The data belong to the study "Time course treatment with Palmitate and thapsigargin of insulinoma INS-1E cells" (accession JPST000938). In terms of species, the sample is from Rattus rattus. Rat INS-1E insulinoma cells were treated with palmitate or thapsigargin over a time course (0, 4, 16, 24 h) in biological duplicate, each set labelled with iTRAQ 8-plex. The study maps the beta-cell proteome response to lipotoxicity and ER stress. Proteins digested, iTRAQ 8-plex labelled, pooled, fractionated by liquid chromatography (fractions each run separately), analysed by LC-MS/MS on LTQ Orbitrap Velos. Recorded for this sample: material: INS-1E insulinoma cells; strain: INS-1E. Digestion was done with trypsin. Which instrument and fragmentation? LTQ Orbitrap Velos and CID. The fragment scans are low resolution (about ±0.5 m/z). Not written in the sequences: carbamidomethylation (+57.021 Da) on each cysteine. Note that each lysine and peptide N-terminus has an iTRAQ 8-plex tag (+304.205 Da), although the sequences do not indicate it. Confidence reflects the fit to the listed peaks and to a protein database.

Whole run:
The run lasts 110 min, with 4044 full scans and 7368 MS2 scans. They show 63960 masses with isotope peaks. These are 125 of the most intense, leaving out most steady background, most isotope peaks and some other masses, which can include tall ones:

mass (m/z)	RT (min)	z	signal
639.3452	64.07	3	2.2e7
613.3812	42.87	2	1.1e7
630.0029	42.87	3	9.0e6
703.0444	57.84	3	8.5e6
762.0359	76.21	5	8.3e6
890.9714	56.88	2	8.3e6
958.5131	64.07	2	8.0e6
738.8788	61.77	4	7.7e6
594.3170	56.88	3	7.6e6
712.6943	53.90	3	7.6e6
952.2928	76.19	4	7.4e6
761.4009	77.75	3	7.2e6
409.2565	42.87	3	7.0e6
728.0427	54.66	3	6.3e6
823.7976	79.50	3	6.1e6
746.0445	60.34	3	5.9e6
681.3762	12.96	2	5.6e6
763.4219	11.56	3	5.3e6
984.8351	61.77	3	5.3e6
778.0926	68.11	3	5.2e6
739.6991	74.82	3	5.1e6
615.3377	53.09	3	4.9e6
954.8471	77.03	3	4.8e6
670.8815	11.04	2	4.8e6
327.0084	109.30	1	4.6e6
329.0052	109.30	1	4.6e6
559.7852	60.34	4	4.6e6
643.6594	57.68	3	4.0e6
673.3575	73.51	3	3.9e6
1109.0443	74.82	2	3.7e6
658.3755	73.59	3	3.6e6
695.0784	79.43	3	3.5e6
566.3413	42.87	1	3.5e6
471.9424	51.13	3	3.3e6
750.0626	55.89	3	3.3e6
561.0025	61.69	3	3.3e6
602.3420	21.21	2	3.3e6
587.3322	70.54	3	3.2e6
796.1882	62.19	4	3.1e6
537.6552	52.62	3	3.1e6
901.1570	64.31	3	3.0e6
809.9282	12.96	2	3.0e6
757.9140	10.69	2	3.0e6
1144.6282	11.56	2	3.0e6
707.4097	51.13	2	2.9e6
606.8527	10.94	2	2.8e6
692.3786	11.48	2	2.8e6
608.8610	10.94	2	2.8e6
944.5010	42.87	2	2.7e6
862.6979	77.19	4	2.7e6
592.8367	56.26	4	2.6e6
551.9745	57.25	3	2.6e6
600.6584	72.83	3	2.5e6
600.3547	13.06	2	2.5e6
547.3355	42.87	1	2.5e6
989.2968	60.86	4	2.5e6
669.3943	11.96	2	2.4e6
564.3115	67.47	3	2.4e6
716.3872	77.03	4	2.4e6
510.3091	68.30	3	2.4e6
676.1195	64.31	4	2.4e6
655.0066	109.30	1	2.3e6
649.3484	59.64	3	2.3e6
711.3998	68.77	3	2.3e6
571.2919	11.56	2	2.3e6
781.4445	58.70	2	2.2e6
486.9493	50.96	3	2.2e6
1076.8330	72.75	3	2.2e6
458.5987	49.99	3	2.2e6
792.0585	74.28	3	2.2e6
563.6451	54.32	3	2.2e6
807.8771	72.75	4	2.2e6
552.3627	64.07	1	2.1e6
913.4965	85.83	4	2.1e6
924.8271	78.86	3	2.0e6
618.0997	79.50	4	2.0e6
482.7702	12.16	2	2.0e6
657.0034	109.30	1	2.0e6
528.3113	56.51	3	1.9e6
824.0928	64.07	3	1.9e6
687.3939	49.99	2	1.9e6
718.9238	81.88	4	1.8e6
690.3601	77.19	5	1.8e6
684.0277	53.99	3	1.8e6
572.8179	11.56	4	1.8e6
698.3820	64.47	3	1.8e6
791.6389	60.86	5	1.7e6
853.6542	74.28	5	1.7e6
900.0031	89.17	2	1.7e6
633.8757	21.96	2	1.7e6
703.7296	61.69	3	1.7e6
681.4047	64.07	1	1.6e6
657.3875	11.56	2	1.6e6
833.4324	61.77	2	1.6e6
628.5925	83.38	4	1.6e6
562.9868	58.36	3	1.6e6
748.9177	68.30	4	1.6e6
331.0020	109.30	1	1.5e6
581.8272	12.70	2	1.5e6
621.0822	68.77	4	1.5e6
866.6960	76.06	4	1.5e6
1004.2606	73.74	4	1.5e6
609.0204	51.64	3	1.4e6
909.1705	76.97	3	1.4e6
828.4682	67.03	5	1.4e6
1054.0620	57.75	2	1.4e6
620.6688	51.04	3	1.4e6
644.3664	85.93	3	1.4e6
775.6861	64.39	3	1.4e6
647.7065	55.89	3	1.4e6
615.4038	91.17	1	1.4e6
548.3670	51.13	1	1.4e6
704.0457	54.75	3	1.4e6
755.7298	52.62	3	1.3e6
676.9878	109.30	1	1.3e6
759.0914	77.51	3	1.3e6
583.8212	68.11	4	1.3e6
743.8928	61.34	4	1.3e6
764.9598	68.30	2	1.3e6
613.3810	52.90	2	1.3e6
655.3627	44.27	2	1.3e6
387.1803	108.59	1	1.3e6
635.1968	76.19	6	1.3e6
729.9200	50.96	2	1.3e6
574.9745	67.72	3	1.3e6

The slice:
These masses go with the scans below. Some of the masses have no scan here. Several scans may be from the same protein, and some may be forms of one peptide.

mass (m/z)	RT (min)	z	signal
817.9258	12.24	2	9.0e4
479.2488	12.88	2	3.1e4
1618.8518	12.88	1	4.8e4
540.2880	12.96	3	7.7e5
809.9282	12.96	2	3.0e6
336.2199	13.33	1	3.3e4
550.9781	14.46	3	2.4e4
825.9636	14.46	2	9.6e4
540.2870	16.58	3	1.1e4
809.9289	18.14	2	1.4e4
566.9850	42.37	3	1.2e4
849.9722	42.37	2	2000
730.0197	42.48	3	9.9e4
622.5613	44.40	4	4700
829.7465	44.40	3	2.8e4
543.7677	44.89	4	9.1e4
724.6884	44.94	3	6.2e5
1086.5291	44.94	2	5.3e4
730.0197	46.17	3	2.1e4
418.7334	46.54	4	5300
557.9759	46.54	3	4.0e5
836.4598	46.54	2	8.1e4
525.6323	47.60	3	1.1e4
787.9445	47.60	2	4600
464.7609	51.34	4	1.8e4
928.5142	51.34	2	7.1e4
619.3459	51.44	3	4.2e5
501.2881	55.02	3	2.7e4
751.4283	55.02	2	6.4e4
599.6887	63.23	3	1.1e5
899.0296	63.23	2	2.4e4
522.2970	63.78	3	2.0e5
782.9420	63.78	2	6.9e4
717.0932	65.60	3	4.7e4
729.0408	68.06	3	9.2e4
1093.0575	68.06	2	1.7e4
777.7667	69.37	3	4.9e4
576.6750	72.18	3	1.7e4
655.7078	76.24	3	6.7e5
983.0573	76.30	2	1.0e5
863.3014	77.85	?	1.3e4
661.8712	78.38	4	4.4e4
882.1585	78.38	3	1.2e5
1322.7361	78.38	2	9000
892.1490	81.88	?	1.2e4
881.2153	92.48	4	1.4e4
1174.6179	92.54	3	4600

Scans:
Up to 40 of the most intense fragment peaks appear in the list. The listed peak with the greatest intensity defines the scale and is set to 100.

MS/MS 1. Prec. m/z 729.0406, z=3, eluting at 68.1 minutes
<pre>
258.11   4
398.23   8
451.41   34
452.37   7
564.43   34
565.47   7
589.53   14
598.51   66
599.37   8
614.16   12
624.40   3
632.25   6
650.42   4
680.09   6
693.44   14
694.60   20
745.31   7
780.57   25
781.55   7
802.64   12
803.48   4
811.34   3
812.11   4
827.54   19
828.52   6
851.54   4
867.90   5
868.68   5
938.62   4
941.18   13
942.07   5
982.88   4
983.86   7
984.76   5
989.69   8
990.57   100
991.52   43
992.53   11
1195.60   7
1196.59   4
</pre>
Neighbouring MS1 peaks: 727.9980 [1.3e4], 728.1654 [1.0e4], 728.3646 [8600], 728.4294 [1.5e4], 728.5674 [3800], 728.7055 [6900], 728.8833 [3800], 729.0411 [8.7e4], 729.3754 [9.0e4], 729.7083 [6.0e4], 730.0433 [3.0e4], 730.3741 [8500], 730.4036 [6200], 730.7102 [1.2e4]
Sequence: FM(+15.99)DLYPCSASELK
Chance of being right: 99%
Ions assigned: 451.41 [y1+], 564.43 [y2+], 693.44 [y3+], 780.57 [y4+], 851.54 [y5+], 938.62 [y6+], 1195.60 [y8+], 598.51 [y8++], 680.09 [y9++], 452.37 [b1+], 827.54 [b4+], 990.57 [b5+], 624.40 [b7++], 811.34 [b11++], 589.53 [y8-H2O++], 694.60 [b9-H2O++], 802.64 [b11-H2O++], 565.47 [y2+ M+1], 781.55 [y4+ M+1], 828.52 [b4+ M+1], 991.52 [b5+ M+1], 1196.59 [y8+ M+1]

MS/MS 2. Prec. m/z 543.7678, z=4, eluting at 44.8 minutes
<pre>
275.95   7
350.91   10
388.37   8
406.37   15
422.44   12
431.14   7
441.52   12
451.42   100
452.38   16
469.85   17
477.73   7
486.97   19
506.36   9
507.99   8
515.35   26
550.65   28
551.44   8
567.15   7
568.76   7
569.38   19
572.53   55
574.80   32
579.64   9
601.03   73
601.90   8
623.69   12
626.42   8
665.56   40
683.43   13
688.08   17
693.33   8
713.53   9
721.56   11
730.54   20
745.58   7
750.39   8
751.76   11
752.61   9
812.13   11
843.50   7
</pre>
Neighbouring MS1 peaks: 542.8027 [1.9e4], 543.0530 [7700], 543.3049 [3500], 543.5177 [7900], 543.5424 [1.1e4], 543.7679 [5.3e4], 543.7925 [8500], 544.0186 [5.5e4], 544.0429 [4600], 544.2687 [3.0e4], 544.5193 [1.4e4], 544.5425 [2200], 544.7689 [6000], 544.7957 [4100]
Sequence: TYGGCEGPDAM(+15.99)YVK
Chance of being right: 99%
Ions assigned: 451.42 [y1+], 275.95 [y2++], 713.53 [y3+], 572.53 [y7++], 601.03 [y8++], 665.56 [y9++], 745.58 [y10++], 406.37 [b1+], 569.38 [b2+], 626.42 [b3+], 683.43 [b4+], 843.50 [b5+], 486.97 [b6++], 515.35 [b7++], 730.54 [b11++], 812.13 [b12++], 506.36 [b7-H2O++], 721.56 [b11-H2O++], 452.38 [y1+ M+1]

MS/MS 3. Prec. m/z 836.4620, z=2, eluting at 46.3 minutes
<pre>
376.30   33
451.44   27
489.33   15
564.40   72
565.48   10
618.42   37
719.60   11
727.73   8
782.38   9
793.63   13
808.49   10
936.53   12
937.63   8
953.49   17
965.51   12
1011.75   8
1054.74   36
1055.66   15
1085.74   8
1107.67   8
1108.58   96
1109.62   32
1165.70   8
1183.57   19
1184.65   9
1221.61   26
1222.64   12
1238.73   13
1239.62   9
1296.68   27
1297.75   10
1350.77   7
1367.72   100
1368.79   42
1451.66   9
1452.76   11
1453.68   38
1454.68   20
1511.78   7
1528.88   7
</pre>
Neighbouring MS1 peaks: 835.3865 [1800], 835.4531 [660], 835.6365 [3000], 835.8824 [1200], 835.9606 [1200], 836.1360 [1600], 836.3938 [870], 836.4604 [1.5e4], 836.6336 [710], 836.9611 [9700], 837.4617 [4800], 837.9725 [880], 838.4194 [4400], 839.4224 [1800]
Sequence: ALETCGGDLK
Chance of being right: 99%
Ions assigned: 451.44 [y1+], 564.40 [y2+], 793.63 [y5+], 953.49 [y6+], 1054.74 [y7+], 1183.57 [y8+], 1296.68 [y9+], 376.30 [b1+], 489.33 [b2+], 618.42 [b3+], 719.60 [b4+], 936.53 [b6+], 1108.58 [b8+], 1221.61 [b9+], 1165.70 [y8-H2O+], 965.51 [a7+], 565.48 [y2+ M+1], 937.63 [b6+ M+1], 1055.66 [y7+ M+1], 1109.62 [b8+ M+1], 1184.65 [y8+ M+1], 1222.64 [b9+ M+1], 1297.75 [y9+ M+1]

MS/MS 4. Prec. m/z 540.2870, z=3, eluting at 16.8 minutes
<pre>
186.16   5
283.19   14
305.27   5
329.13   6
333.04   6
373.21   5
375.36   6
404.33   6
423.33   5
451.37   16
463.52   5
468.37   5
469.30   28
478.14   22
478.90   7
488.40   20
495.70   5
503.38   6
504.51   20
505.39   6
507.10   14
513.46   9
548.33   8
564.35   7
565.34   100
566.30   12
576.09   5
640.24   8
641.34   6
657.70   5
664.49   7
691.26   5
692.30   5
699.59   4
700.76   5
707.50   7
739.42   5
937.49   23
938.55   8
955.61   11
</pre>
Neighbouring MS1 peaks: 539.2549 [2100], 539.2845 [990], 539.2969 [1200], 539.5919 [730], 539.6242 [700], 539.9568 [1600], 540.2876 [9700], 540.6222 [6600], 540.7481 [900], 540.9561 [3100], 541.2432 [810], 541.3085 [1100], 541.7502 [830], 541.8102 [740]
Sequence: SM(+15.99)AEDTVNK
Chance of being right: 99%
Ions assigned: 451.37 [y1+], 565.34 [y2+], 283.19 [y2++], 664.49 [y3+], 739.42 [b4+], 955.61 [b6+], 478.14 [b6++], 548.33 [y2-NH3+], 937.49 [b6-H2O+], 469.30 [b6-H2O++], 566.30 [y2+ M+1], 938.55 [b6-H2O+ M+1]

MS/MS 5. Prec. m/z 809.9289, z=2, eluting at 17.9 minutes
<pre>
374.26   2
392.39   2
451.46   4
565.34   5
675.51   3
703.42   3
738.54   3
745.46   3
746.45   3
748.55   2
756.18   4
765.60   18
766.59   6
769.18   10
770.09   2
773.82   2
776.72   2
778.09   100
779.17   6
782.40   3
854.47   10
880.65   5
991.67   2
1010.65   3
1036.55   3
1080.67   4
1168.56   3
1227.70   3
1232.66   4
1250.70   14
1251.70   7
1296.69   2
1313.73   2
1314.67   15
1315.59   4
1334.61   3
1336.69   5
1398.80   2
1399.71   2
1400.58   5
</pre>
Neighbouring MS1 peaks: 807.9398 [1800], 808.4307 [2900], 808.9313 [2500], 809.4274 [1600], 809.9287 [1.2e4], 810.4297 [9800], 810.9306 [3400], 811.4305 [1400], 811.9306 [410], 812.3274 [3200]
Sequence: SM(+15.99)AEDTVNK
Chance of being right: 99%
Ions assigned: 451.46 [y1+], 565.34 [y2+], 765.60 [y4+], 880.65 [y5+], 1080.67 [y7+], 1227.70 [y8+], 392.39 [b1+], 854.47 [b5+], 1168.56 [b8+], 748.55 [y4-NH3+], 991.67 [y6-H2O+], 1036.55 [b7-H2O+], 766.59 [y4+ M+1]

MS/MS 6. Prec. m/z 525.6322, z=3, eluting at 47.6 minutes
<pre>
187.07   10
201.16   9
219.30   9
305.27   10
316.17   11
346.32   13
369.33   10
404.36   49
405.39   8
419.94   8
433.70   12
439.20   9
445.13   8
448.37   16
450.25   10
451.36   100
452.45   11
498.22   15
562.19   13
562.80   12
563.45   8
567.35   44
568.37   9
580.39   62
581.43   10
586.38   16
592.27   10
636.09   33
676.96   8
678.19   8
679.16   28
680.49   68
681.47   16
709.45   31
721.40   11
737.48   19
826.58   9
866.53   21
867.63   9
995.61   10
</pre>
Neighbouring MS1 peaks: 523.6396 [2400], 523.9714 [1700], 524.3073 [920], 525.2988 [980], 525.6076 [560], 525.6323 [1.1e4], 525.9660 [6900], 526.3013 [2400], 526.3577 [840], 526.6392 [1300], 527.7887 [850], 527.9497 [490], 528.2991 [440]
Sequence: VYIGEEEK
Chance of being right: 99%
Ions assigned: 451.36 [y1+], 580.39 [y2+], 709.45 [y3+], 419.94 [y4++], 448.37 [y5++], 586.38 [y7++], 404.36 [b1+], 567.35 [b2+], 680.49 [b3+], 737.48 [b4+], 369.33 [b4++], 866.53 [b5+], 433.70 [b5++], 995.61 [b6+], 498.22 [b6++], 562.80 [b7++], 405.39 [b1+ M+1], 452.45 [y1+ M+1], 568.37 [b2+ M+1], 581.43 [y2+ M+1], 681.47 [b3+ M+1], 867.63 [b5+ M+1]

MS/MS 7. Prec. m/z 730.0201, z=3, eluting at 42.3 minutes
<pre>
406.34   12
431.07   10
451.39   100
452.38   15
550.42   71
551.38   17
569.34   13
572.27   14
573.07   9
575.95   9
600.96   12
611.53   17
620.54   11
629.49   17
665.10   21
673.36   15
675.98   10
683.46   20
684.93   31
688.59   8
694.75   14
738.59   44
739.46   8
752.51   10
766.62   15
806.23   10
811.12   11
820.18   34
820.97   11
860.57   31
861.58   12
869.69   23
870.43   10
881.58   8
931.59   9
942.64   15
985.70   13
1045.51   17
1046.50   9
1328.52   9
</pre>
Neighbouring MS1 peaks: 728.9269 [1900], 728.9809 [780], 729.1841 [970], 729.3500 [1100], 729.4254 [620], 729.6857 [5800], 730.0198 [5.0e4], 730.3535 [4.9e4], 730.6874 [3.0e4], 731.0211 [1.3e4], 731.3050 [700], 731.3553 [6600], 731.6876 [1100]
Sequence: unknown

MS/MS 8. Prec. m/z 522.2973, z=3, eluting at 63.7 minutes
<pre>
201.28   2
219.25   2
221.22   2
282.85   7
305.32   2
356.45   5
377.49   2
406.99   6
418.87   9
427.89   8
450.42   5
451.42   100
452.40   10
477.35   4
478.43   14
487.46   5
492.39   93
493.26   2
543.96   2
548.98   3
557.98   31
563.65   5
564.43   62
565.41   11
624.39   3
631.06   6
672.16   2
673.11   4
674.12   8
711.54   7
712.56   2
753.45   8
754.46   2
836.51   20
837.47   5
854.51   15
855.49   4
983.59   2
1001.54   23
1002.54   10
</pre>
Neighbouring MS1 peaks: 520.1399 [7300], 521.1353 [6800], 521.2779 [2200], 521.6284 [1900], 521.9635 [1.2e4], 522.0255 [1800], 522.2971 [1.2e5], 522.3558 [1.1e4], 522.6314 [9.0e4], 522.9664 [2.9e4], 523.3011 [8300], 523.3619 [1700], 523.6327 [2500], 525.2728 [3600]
Sequence: GDFETFIK
Chance of being right: 99%
Ions assigned: 451.42 [y1+], 564.43 [y2+], 282.85 [y2++], 711.54 [y3+], 356.45 [y3++], 406.99 [y4++], 477.35 [b2+], 624.39 [b3+], 753.45 [b4+], 854.51 [b5+], 427.89 [b5++], 1001.54 [b6+], 557.98 [b7++], 836.51 [b5-H2O+], 418.87 [b5-H2O++], 983.59 [b6-H2O+], 492.39 [b6-H2O++], 548.98 [b7-H2O++], 452.40 [y1+ M+1], 565.41 [y2+ M+1], 712.56 [y3+ M+1], 754.46 [b4+ M+1], 837.47 [b5-H2O+ M+1], 855.49 [b5+ M+1], 1002.54 [b6+ M+1]

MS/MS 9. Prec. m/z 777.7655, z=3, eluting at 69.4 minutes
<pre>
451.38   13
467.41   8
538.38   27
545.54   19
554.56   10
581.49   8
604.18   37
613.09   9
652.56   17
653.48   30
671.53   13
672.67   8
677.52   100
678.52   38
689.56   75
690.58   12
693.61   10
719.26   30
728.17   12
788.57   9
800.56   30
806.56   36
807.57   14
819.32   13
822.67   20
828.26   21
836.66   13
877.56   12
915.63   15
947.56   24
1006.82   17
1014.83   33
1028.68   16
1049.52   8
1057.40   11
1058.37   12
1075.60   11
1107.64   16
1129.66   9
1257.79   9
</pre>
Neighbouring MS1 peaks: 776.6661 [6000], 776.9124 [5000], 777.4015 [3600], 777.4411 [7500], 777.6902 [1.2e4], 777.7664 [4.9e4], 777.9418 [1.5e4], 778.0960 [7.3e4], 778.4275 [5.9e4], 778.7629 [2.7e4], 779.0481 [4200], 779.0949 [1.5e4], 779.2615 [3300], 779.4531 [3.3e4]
Sequence: YIAIASTTVETAEPEK
Chance of being right: 99%
Ions assigned: 451.38 [y1+], 677.52 [y3+], 806.56 [y4+], 877.56 [y5+], 1107.64 [y7+], 581.49 [b2+], 652.56 [b3+], 836.66 [b5+], 613.09 [b9++], 728.17 [b11++], 828.26 [b13++], 788.57 [y4-H2O+], 554.56 [y7++ or b8-H2O++], 604.18 [y8++ or b9-H2O++], 678.52 [y3+ M+1], 807.57 [y4+ M+1]

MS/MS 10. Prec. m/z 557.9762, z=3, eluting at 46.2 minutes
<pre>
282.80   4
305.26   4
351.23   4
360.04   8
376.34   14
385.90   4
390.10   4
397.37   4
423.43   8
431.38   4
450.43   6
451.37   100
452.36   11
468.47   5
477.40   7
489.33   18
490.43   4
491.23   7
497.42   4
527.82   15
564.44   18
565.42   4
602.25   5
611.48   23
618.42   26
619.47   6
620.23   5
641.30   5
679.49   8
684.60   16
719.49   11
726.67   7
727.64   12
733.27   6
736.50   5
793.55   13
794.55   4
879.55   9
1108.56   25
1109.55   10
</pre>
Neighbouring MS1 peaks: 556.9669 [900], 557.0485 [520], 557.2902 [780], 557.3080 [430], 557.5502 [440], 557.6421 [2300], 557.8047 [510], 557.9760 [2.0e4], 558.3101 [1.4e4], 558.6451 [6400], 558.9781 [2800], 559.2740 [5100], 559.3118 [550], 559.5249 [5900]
The same neutral mass as scan 3, at another charge and at about the same time. The peaks in common include scan 3's b1+, b2+, b3+, b4+, b8+, y1+, y2+ and y5+.
Sequence: ALETCGGDLK
Chance of being right: 99%
Ions assigned: 451.37 [y1+], 564.44 [y2+], 282.80 [y2++], 679.49 [y3+], 736.50 [y4+], 793.55 [y5+], 397.37 [y5++], 477.40 [y6++], 527.82 [y7++], 376.34 [b1+], 489.33 [b2+], 618.42 [b3+], 719.49 [b4+], 879.55 [b5+], 497.42 [b7++], 1108.56 [b8+], 611.48 [b9++], 431.38 [b5-H2O++], 452.36 [y1+ M+1], 490.43 [b2+ M+1], 565.42 [y2+ M+1], 619.47 [b3+ M+1], 794.55 [y5+ M+1], 1109.55 [b8+ M+1]

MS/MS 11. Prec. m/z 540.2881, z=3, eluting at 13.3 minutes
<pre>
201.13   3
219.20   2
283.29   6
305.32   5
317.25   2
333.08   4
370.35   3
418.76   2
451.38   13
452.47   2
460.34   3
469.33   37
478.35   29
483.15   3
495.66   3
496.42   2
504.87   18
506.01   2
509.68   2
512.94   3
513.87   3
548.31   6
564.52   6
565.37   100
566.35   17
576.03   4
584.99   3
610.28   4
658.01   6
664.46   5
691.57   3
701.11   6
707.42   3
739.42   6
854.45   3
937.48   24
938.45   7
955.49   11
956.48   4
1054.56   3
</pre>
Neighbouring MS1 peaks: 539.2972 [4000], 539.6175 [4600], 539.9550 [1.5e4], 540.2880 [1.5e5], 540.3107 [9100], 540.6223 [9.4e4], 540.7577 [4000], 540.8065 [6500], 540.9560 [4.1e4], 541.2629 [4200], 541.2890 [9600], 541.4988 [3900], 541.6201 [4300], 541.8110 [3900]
Same neutral mass as scan 5, at another charge, but 5 min earlier. The peaks in common include scan 5's b5+, y1+ and y2+.
Sequence: SM(+15.99)AEDTVNK
Chance of being right: 99%
Ions assigned: 451.38 [y1+], 565.37 [y2+], 283.29 [y2++], 664.46 [y3+], 610.28 [b3+], 739.42 [b4+], 370.35 [b4++], 854.45 [b5+], 955.49 [b6+], 478.35 [b6++], 1054.56 [b7+], 584.99 [b8++], 418.76 [b5-H2O++], 937.48 [b6-H2O+], 469.33 [b6-H2O++], 452.47 [y1+ M+1], 566.35 [y2+ M+1], 938.45 [b6-H2O+ M+1], 956.48 [b6+ M+1]

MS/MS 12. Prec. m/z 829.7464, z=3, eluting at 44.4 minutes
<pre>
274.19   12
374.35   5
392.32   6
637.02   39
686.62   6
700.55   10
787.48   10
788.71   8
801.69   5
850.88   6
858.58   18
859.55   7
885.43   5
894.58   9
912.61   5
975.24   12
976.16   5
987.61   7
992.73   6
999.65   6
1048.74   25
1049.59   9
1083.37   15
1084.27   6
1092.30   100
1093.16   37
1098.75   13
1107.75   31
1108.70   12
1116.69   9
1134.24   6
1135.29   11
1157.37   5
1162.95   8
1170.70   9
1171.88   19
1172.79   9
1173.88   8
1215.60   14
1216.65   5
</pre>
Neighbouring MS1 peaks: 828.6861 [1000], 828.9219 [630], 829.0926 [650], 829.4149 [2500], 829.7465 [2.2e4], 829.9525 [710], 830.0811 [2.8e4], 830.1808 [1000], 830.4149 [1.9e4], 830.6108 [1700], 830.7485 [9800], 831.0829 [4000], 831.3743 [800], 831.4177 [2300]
Sequence: SFSASQSTDREEASPVTEVR
Chance of being right: 99%
Ions assigned: 274.19 [y2+], 700.55 [y6+], 787.48 [y7+], 858.58 [y8+], 987.61 [y9+], 1116.69 [y10+], 637.02 [y11++], 975.24 [y18++], 1048.74 [y19++], 392.32 [b1+], 912.61 [b6+], 999.65 [b7+], 1215.60 [b9+], 686.62 [b10++], 850.88 [b13++], 992.73 [b16++], 1107.75 [b18++], 1157.37 [b19++], 885.43 [b14-H2O++], 1098.75 [b18-H2O++], 894.58 [b6-H2O+ or b14++], 859.55 [y8+ M+1], 1216.65 [b9+ M+1]

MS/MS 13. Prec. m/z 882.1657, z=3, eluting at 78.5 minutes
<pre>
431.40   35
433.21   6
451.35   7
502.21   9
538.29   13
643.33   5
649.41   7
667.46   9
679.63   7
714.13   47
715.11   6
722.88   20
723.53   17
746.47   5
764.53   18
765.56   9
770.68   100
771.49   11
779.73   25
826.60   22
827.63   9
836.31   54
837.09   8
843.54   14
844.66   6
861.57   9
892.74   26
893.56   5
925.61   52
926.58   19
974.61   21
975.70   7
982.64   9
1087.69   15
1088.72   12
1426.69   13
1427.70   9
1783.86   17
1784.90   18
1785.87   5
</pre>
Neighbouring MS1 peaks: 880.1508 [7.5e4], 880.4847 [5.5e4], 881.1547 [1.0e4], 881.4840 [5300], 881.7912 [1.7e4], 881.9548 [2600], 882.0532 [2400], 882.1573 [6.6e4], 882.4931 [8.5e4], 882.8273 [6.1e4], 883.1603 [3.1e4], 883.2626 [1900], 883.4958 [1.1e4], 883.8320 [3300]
Sequence: FSSSIVGPYDSIILPPESK
Chance of being right: 90%
Ions assigned: 451.35 [y1+], 538.29 [y2+], 667.46 [y3+], 764.53 [y4+], 861.57 [y5+], 431.40 [y5++], 974.61 [y6+], 1087.69 [y7+], 826.60 [b5+], 925.61 [b6+], 982.64 [b7+], 679.63 [b10++], 722.88 [b11++], 779.73 [b12++], 836.31 [b13++], 892.74 [b14++], 649.41 [y3-H2O+], 746.47 [y4-H2O+], 843.54 [y5-H2O+], 1426.69 [b11-H2O+], 714.13 [b11-H2O++], 770.68 [b12-H2O++], 765.56 [y4+ M+1], 827.63 [b5+ M+1], 844.66 [y5-H2O+ M+1], 926.58 [b6+ M+1], 975.70 [y6+ M+1], 1088.72 [y7+ M+1], 1427.70 [b11-H2O+ M+1]

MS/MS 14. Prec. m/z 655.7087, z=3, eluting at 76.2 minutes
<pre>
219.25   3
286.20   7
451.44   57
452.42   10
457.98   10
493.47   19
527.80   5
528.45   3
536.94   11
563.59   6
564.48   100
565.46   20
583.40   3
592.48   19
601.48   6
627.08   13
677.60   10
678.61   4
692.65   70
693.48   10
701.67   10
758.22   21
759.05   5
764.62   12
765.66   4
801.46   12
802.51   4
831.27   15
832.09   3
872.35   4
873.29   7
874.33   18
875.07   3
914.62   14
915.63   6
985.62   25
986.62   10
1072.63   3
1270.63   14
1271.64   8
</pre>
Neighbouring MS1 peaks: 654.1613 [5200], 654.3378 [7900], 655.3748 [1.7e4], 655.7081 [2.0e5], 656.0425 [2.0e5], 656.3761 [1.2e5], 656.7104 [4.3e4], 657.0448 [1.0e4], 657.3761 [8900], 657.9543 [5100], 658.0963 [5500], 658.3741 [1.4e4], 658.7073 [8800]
Sequence: YDAFLASESLIK
Chance of being right: 99%
Ions assigned: 451.44 [y1+], 564.48 [y2+], 677.60 [y3+], 764.62 [y4+], 583.40 [b2+], 801.46 [b4+], 914.62 [b5+], 457.98 [b5++], 985.62 [b6+], 493.47 [b6++], 1072.63 [b7+], 536.94 [b7++], 601.48 [b8++], 701.67 [b10++], 758.22 [b11++], 527.80 [b7-H2O++], 592.48 [b8-H2O++], 1270.63 [b9-H2O+], 452.42 [y1+ M+1], 565.46 [y2+ M+1], 678.61 [y3+ M+1], 765.66 [y4+ M+1], 802.51 [b4+ M+1], 915.63 [b5+ M+1], 986.62 [b6+ M+1], 1271.64 [b9-H2O+ M+1]

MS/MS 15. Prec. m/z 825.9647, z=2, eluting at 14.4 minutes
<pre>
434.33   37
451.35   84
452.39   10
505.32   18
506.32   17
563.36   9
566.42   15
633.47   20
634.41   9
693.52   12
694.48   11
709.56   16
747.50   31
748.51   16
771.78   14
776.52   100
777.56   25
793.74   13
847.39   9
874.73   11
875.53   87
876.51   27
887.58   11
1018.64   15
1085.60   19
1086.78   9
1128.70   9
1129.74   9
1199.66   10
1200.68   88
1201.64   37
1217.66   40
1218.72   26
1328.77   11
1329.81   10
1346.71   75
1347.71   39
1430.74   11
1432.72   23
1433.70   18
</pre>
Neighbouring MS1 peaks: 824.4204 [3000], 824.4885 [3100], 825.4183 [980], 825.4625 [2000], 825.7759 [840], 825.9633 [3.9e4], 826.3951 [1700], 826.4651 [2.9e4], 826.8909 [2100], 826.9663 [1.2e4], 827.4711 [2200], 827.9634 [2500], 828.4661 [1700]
Sequence: EAQNQPIDK
Chance of being right: 99%
Ions assigned: 451.35 [y1+], 566.42 [y2+], 776.52 [y4+], 1018.64 [y6+], 1217.66 [y8+], 434.33 [b1+], 505.32 [b2+], 633.47 [b3+], 747.50 [b4+], 875.53 [b5+], 1085.60 [b7+], 1200.68 [b8+], 887.58 [y5-NH3+], 1128.70 [y7-H2O+], 1199.66 [y8-H2O+], 452.39 [y1+ M+1], 634.41 [b3+ M+1], 748.51 [b4+ M+1], 777.56 [y4+ M+1], 876.51 [b5+ M+1], 1086.78 [b7+ M+1], 1201.64 [b8+ M+1], 1218.72 [y8+ M+1]

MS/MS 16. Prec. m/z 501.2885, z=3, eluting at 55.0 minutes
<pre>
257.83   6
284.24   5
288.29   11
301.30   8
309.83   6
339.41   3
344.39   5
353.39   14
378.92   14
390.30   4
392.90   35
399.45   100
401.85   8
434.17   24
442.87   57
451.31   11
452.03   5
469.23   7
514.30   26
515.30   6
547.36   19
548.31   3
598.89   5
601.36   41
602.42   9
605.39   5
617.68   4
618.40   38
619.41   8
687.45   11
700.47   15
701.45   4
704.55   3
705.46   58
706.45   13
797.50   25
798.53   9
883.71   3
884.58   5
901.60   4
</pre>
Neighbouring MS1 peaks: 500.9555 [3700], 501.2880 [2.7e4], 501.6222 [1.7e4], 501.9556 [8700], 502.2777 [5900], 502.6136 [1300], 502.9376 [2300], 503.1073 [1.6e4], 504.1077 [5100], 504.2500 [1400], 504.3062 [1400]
Sequence: ELASPVSPELR
Chance of being right: 99%
Ions assigned: 288.29 [y2+], 514.30 [y4+], 257.83 [y4++], 601.36 [y5+], 301.30 [y5++], 700.47 [y6+], 797.50 [y7+], 399.45 [y7++], 884.58 [y8+], 442.87 [y8++], 547.36 [b2+], 618.40 [b3+], 705.46 [b4+], 353.39 [b4++], 401.85 [b5++], 901.60 [b6+], 451.31 [b6++], 390.30 [y7-H2O++], 687.45 [b4-H2O+], 392.90 [b5-H2O++], 598.89 [b9-H2O++], 515.30 [y4+ M+1], 548.31 [b2+ M+1], 602.42 [y5+ M+1], 619.41 [b3+ M+1], 701.45 [y6+ M+1], 706.45 [b4+ M+1], 798.53 [y7+ M+1]

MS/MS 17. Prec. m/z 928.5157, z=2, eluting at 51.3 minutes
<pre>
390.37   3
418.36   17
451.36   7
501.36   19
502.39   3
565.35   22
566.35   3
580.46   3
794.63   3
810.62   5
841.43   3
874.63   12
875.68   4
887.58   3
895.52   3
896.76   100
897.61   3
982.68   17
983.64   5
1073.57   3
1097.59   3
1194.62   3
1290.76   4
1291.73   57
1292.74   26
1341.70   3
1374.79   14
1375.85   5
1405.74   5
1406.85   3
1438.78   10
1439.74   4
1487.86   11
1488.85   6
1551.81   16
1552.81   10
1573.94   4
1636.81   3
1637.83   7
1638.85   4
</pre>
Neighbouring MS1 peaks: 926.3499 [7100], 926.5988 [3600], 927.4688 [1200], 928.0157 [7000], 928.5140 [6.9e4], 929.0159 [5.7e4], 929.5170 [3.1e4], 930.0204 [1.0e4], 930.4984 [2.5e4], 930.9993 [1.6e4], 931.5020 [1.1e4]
Sequence: LM(+15.99)PPDSTTIEK
Chance of being right: 99%
Ions assigned: 451.36 [y1+], 580.46 [y2+], 794.63 [y4+], 895.52 [y5+], 982.68 [y6+], 1097.59 [y7+], 1194.62 [y8+], 1291.73 [y9+], 1438.78 [y10+], 418.36 [b1+], 565.35 [b2+], 874.63 [b5+], 1405.74 [b10+], 390.37 [a1+], 566.35 [b2+ M+1], 875.68 [b5+ M+1], 983.64 [y6+ M+1], 1292.74 [y9+ M+1], 1406.85 [b10+ M+1], 1439.74 [y10+ M+1]

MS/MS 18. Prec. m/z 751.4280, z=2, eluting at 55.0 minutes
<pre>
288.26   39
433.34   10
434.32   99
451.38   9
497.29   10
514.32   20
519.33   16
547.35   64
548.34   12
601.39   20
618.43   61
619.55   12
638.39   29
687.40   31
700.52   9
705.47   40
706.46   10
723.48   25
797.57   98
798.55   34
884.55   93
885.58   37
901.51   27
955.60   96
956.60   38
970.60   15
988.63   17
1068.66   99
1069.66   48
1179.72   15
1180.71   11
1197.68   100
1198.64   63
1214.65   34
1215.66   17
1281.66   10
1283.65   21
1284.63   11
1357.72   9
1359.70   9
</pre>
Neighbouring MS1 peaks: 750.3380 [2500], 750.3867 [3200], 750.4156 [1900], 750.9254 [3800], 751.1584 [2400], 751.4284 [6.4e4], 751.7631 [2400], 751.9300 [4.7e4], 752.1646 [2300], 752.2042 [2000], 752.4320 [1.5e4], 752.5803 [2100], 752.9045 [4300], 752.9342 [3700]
The same neutral mass as scan 16, at another charge and at about the same time. Shared peaks include that scan's b4+, b6+, y2+, y4+, y5+, y6+, y7+ and y8+.
Sequence: ELASPVSPELR
Chance of being right: 99%
Ions assigned: 288.26 [y2+], 514.32 [y4+], 601.39 [y5+], 700.52 [y6+], 797.57 [y7+], 884.55 [y8+], 955.60 [y9+], 1068.66 [y10+], 434.32 [b1+], 547.35 [b2+], 618.43 [b3+], 705.47 [b4+], 901.51 [b6+], 988.63 [b7+], 1214.65 [b9+], 497.29 [y4-NH3+], 687.40 [b4-H2O+], 970.60 [b7-H2O+], 519.33 [a2+], 548.34 [b2+ M+1], 619.55 [b3+ M+1], 706.46 [b4+ M+1], 798.55 [y7+ M+1], 885.58 [y8+ M+1], 956.60 [y9+ M+1], 1069.66 [y10+ M+1], 1215.66 [b9+ M+1]

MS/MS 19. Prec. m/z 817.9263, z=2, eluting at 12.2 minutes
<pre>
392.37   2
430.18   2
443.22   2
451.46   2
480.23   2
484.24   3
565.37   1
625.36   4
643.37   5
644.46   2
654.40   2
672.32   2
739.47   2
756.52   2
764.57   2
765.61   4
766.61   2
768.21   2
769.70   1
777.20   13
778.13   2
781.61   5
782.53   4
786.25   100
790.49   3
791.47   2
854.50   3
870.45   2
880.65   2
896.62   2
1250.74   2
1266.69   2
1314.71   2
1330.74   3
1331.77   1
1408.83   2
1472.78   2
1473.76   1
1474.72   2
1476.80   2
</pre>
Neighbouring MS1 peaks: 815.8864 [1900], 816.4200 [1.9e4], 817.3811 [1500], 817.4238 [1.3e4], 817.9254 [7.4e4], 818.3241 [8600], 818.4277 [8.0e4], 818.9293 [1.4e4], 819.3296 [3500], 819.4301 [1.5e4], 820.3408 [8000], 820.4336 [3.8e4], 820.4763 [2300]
Sequence: SM(+31.99)AEDTVNK
Chance of being right: 40%
Ions assigned: 451.46 [y1+], 765.61 [y4+], 870.45 [b5+], 766.61 [y4+ M+1]

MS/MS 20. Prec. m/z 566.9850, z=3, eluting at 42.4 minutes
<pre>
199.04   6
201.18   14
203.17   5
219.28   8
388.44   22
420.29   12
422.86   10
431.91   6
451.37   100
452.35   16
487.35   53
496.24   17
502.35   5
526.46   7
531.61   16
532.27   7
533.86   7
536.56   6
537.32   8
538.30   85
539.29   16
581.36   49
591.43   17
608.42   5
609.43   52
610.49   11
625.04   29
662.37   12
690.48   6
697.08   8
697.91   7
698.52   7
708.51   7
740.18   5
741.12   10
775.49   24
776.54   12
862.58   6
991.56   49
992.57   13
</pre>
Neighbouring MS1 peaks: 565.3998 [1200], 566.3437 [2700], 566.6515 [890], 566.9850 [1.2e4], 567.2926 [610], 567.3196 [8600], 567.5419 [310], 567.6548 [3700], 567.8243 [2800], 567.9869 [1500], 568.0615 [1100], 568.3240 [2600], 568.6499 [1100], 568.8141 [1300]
Sequence: DNQLSEVASK
Chance of being right: 99%
Ions assigned: 451.37 [y1+], 538.30 [y2+], 609.43 [y3+], 708.51 [y4+], 420.29 [b1+], 662.37 [b3+], 775.49 [b4+], 388.44 [b4++], 862.58 [b5+], 431.91 [b5++], 991.56 [b6+], 496.24 [b6++], 581.36 [b8++], 625.04 [b9++], 591.43 [y3-H2O+], 690.48 [y4-H2O+], 422.86 [b5-H2O++], 487.35 [b6-H2O++], 452.35 [y1+ M+1], 539.29 [y2+ M+1], 610.49 [y3+ M+1], 776.54 [b4+ M+1], 992.57 [b6+ M+1]

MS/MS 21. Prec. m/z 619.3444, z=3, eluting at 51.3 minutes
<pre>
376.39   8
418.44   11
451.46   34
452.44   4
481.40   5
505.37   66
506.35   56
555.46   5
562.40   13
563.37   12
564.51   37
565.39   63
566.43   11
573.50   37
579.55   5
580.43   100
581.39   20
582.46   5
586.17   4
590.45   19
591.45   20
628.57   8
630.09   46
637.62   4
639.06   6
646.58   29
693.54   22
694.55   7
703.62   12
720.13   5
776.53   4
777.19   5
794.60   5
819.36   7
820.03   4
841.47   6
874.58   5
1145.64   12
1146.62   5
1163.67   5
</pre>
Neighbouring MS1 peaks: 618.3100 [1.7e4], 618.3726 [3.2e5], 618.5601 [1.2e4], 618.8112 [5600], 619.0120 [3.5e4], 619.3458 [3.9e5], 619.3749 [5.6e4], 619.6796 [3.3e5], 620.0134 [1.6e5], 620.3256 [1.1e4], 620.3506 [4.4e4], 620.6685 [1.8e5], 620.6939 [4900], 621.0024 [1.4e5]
Same neutral mass as scan 17, in a different charge state and at about the same time. The peaks in common include scan 17's b1+, b2+, b5+, y1+, y2+ and y4+.
Sequence: LM(+15.99)PPDSTTIEK
Chance of being right: 99%
Ions assigned: 451.46 [y1+], 580.43 [y2+], 693.54 [y3+], 794.60 [y4+], 646.58 [y9++], 720.13 [y10++], 418.44 [b1+], 565.39 [b2+], 874.58 [b5+], 481.40 [b6++], 1163.67 [b8+], 639.06 [b9++], 703.62 [b10++], 562.40 [y2-H2O+], 776.53 [y4-H2O+], 637.62 [y9-H2O++], 1145.64 [b8-H2O+], 573.50 [b8-H2O++], 630.09 [b9-H2O++], 452.44 [y1+ M+1], 566.43 [b2+ M+1], 581.39 [y2+ M+1], 1146.62 [b8-H2O+ M+1]

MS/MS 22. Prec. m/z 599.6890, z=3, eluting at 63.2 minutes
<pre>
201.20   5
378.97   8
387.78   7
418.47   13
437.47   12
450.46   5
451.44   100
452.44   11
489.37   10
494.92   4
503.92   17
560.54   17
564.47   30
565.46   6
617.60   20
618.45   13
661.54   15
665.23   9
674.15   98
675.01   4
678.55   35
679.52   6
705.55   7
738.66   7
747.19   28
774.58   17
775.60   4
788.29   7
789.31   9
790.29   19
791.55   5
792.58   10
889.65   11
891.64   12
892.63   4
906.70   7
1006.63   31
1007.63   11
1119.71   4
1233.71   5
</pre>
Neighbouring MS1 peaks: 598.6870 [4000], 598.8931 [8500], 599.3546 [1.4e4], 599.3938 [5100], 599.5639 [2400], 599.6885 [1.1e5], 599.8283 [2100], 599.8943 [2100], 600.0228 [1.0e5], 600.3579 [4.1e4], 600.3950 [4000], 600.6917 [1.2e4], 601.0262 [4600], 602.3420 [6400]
Sequence: LAESSVDLNLK
Chance of being right: 99%
Ions assigned: 451.44 [y1+], 564.47 [y2+], 678.55 [y3+], 791.55 [y4+], 906.70 [y5+], 418.47 [b1+], 489.37 [b2+], 705.55 [b4+], 792.58 [b5+], 891.64 [b6+], 1006.63 [b7+], 1119.71 [b8+], 560.54 [b8++], 1233.71 [b9+], 617.60 [b9++], 674.15 [b10++], 661.54 [y3-NH3+], 889.65 [y5-NH3+], 387.78 [b5-H2O++], 437.47 [b6-H2O++], 665.23 [b10-H2O++], 774.58 [y4-NH3+ or b5-H2O+], 452.44 [y1+ M+1], 565.46 [y2+ M+1], 679.52 [y3+ M+1], 892.63 [b6+ M+1], 1007.63 [b7+ M+1]

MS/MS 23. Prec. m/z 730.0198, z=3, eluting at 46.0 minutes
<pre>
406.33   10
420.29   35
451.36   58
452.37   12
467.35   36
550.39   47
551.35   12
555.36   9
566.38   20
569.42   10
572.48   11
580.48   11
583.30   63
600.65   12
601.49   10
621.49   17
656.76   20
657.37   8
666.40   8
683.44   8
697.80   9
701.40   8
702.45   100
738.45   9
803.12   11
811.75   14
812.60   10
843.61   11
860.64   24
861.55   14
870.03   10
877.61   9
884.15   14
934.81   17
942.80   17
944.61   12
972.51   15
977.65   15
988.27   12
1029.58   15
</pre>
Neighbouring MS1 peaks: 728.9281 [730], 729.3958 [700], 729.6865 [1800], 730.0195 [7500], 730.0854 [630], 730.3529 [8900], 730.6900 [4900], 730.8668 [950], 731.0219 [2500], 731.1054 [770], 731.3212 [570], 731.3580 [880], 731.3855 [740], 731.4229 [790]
Against scan 2, this peptide measures about 16.00 Da heavier. Recurring here: scan 2's b1+, b2+, b4+ and y1+. Shifted by that mass, divided by the ion's charge: that scan's b11++ to 738.45, y7++ to 580.48.
Sequence: TYGGCEGP(+15.99)DAM(+15.99)YVK
Chance of being right: 60%
Ions assigned: 451.36 [y1+], 550.39 [y2+], 860.64 [y4+], 580.48 [y7++], 406.33 [b1+], 569.42 [b2+], 683.44 [b4+], 972.51 [b6+], 1029.58 [b7+], 738.45 [b11++], 666.40 [b4-NH3+], 843.61 [b5+ or y4-NH3+], 452.37 [y1+ M+1], 861.55 [y4+ M+1]

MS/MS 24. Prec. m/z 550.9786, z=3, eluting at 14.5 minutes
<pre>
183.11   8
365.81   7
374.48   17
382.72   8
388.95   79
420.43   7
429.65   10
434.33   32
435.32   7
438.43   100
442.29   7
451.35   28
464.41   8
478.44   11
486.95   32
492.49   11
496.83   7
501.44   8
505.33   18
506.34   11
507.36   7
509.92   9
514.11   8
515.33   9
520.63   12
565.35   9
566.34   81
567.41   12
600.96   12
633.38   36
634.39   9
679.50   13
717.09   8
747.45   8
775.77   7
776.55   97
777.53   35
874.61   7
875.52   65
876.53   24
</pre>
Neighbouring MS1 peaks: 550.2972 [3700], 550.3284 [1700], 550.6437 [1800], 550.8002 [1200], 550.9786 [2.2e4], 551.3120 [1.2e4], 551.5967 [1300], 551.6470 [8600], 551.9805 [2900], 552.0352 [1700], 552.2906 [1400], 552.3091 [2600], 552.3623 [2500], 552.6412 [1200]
Same neutral mass as scan 15, at another charge and at about the same time. Shared peaks include that scan's b1+, b2+, b3+, b4+, b5+, y1+, y2+ and y4+.
Sequence: EAQNQPIDK
Chance of being right: 99%
Ions assigned: 451.35 [y1+], 566.34 [y2+], 679.50 [y3+], 776.55 [y4+], 388.95 [y4++], 509.92 [y6++], 434.33 [b1+], 505.33 [b2+], 633.38 [b3+], 747.45 [b4+], 374.48 [b4++], 875.52 [b5+], 438.43 [b5++], 486.95 [b6++], 600.96 [b8++], 435.32 [b1+ M+1], 567.41 [y2+ M+1], 634.39 [b3+ M+1], 777.53 [y4+ M+1], 876.53 [b5+ M+1]

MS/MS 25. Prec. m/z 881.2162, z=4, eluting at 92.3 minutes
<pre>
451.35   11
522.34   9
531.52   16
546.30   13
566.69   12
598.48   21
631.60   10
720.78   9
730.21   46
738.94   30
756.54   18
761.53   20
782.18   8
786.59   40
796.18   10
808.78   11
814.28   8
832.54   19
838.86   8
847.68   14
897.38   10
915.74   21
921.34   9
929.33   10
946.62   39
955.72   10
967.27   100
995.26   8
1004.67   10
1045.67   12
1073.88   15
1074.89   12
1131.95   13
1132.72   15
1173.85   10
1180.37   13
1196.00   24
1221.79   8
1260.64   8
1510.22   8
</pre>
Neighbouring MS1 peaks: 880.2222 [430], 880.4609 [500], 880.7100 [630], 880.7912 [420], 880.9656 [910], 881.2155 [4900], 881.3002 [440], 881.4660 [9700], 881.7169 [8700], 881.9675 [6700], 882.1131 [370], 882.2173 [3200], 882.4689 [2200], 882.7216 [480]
Sequence: GPSPLTM(+15.99)GAQDTLPVAAAFTETVNAYFK
Chance of being right: 90%
Ions assigned: 451.35 [y1+], 598.48 [y2+], 761.53 [y3+], 832.54 [y4+], 946.62 [y5+], 1045.67 [y6+], 967.27 [y15++], 1131.95 [y18++], 1196.00 [y19++], 546.30 [b3+], 756.54 [b5+], 1004.67 [b7+], 531.52 [b8++], 1132.72 [b9+], 1260.64 [b10+], 738.94 [b12++], 929.33 [b16++], 1073.88 [b19++], 955.72 [b17-H2O++]

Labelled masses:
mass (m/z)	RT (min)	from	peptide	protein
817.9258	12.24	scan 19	SM(+31.99)AEDTVNK (only a guess)	Gpd2, if the peptide is right
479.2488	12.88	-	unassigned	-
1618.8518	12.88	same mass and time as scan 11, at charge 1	SM(+15.99)AEDTVNK	Gpd2
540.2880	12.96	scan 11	SM(+15.99)AEDTVNK	Gpd2
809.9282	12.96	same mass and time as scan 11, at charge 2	SM(+15.99)AEDTVNK	Gpd2
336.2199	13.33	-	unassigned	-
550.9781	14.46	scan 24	EAQNQPIDK	Cstf3
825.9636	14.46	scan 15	EAQNQPIDK	Cstf3
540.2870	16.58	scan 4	SM(+15.99)AEDTVNK	Gpd2
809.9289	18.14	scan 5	SM(+15.99)AEDTVNK	Gpd2
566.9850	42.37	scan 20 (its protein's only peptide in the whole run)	DNQLSEVASK	Nolc1 (rests on one peptide)
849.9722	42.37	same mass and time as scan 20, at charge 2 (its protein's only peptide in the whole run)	DNQLSEVASK	Nolc1 (rests on one peptide)
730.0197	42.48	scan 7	unassigned	-
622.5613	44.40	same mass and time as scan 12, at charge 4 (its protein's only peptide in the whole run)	SFSASQSTDREEASPVTEVR	Zbtb21 (rests on one peptide)
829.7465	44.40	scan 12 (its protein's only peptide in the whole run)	SFSASQSTDREEASPVTEVR	Zbtb21 (rests on one peptide)
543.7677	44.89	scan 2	TYGGCEGPDAM(+15.99)YVK	Eloc
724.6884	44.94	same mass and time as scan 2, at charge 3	TYGGCEGPDAM(+15.99)YVK	Eloc
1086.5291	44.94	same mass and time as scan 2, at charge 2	TYGGCEGPDAM(+15.99)YVK	Eloc
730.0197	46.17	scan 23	TYGGCEGP(+15.99)DAM(+15.99)YVK (uncertain)	Eloc, if the peptide is right
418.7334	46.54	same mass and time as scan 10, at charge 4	ALETCGGDLK	Tsfm
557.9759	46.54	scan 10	ALETCGGDLK	Tsfm
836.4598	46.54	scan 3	ALETCGGDLK	Tsfm
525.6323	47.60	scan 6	VYIGEEEK	Pip4k2c
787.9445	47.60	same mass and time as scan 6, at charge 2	VYIGEEEK	Pip4k2c
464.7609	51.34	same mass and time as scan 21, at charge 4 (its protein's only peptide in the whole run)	LM(+15.99)PPDSTTIEK	Usp9x (rests on one peptide)
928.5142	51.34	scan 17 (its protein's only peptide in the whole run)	LM(+15.99)PPDSTTIEK	Usp9x (rests on one peptide)
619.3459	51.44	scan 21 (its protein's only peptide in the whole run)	LM(+15.99)PPDSTTIEK	Usp9x (rests on one peptide)
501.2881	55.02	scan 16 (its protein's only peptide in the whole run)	ELASPVSPELR	Ubr4 (rests on one peptide)
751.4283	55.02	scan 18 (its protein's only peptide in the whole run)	ELASPVSPELR	Ubr4 (rests on one peptide)
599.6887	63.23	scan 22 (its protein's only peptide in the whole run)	LAESSVDLNLK	Atg7 (rests on one peptide)
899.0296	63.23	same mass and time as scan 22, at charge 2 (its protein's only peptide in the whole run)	LAESSVDLNLK	Atg7 (rests on one peptide)
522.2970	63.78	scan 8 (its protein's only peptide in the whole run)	GDFETFIK	Abcf3 (rests on one peptide)
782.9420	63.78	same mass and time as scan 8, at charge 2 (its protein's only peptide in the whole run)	GDFETFIK	Abcf3 (rests on one peptide)
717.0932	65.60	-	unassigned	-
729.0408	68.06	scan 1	FM(+15.99)DLYPCSASELK	Cstf3
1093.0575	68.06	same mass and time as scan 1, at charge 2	FM(+15.99)DLYPCSASELK	Cstf3
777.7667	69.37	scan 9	YIAIASTTVETAEPEK	Gdi1
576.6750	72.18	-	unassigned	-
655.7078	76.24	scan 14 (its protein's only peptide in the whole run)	YDAFLASESLIK	Rpl10a (rests on one peptide)
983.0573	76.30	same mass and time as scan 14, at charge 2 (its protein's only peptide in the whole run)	YDAFLASESLIK	Rpl10a (rests on one peptide)
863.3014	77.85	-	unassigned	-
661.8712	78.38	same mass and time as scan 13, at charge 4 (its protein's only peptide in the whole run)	FSSSIVGPYDSIILPPESK	Fahd2a (rests on one peptide)
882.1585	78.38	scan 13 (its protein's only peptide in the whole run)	FSSSIVGPYDSIILPPESK	Fahd2a (rests on one peptide)
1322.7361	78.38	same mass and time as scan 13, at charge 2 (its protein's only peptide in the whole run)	FSSSIVGPYDSIILPPESK	Fahd2a (rests on one peptide)
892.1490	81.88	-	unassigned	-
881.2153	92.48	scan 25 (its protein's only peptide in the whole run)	GPSPLTM(+15.99)GAQDTLPVAAAFTETVNAYFK	Sgip1 (rests on one peptide)
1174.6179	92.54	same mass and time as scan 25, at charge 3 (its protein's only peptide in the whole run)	GPSPLTM(+15.99)GAQDTLPVAAAFTETVNAYFK	Sgip1 (rests on one peptide)

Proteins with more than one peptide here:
- Scans 1, 15 and 24: 2 peptides of Cleavage stimulation factor subunit 3 (Cstf3, F1M4W7, Rattus norvegicus). These scans cover residues 41-49 and 530-542 of its 717 residues.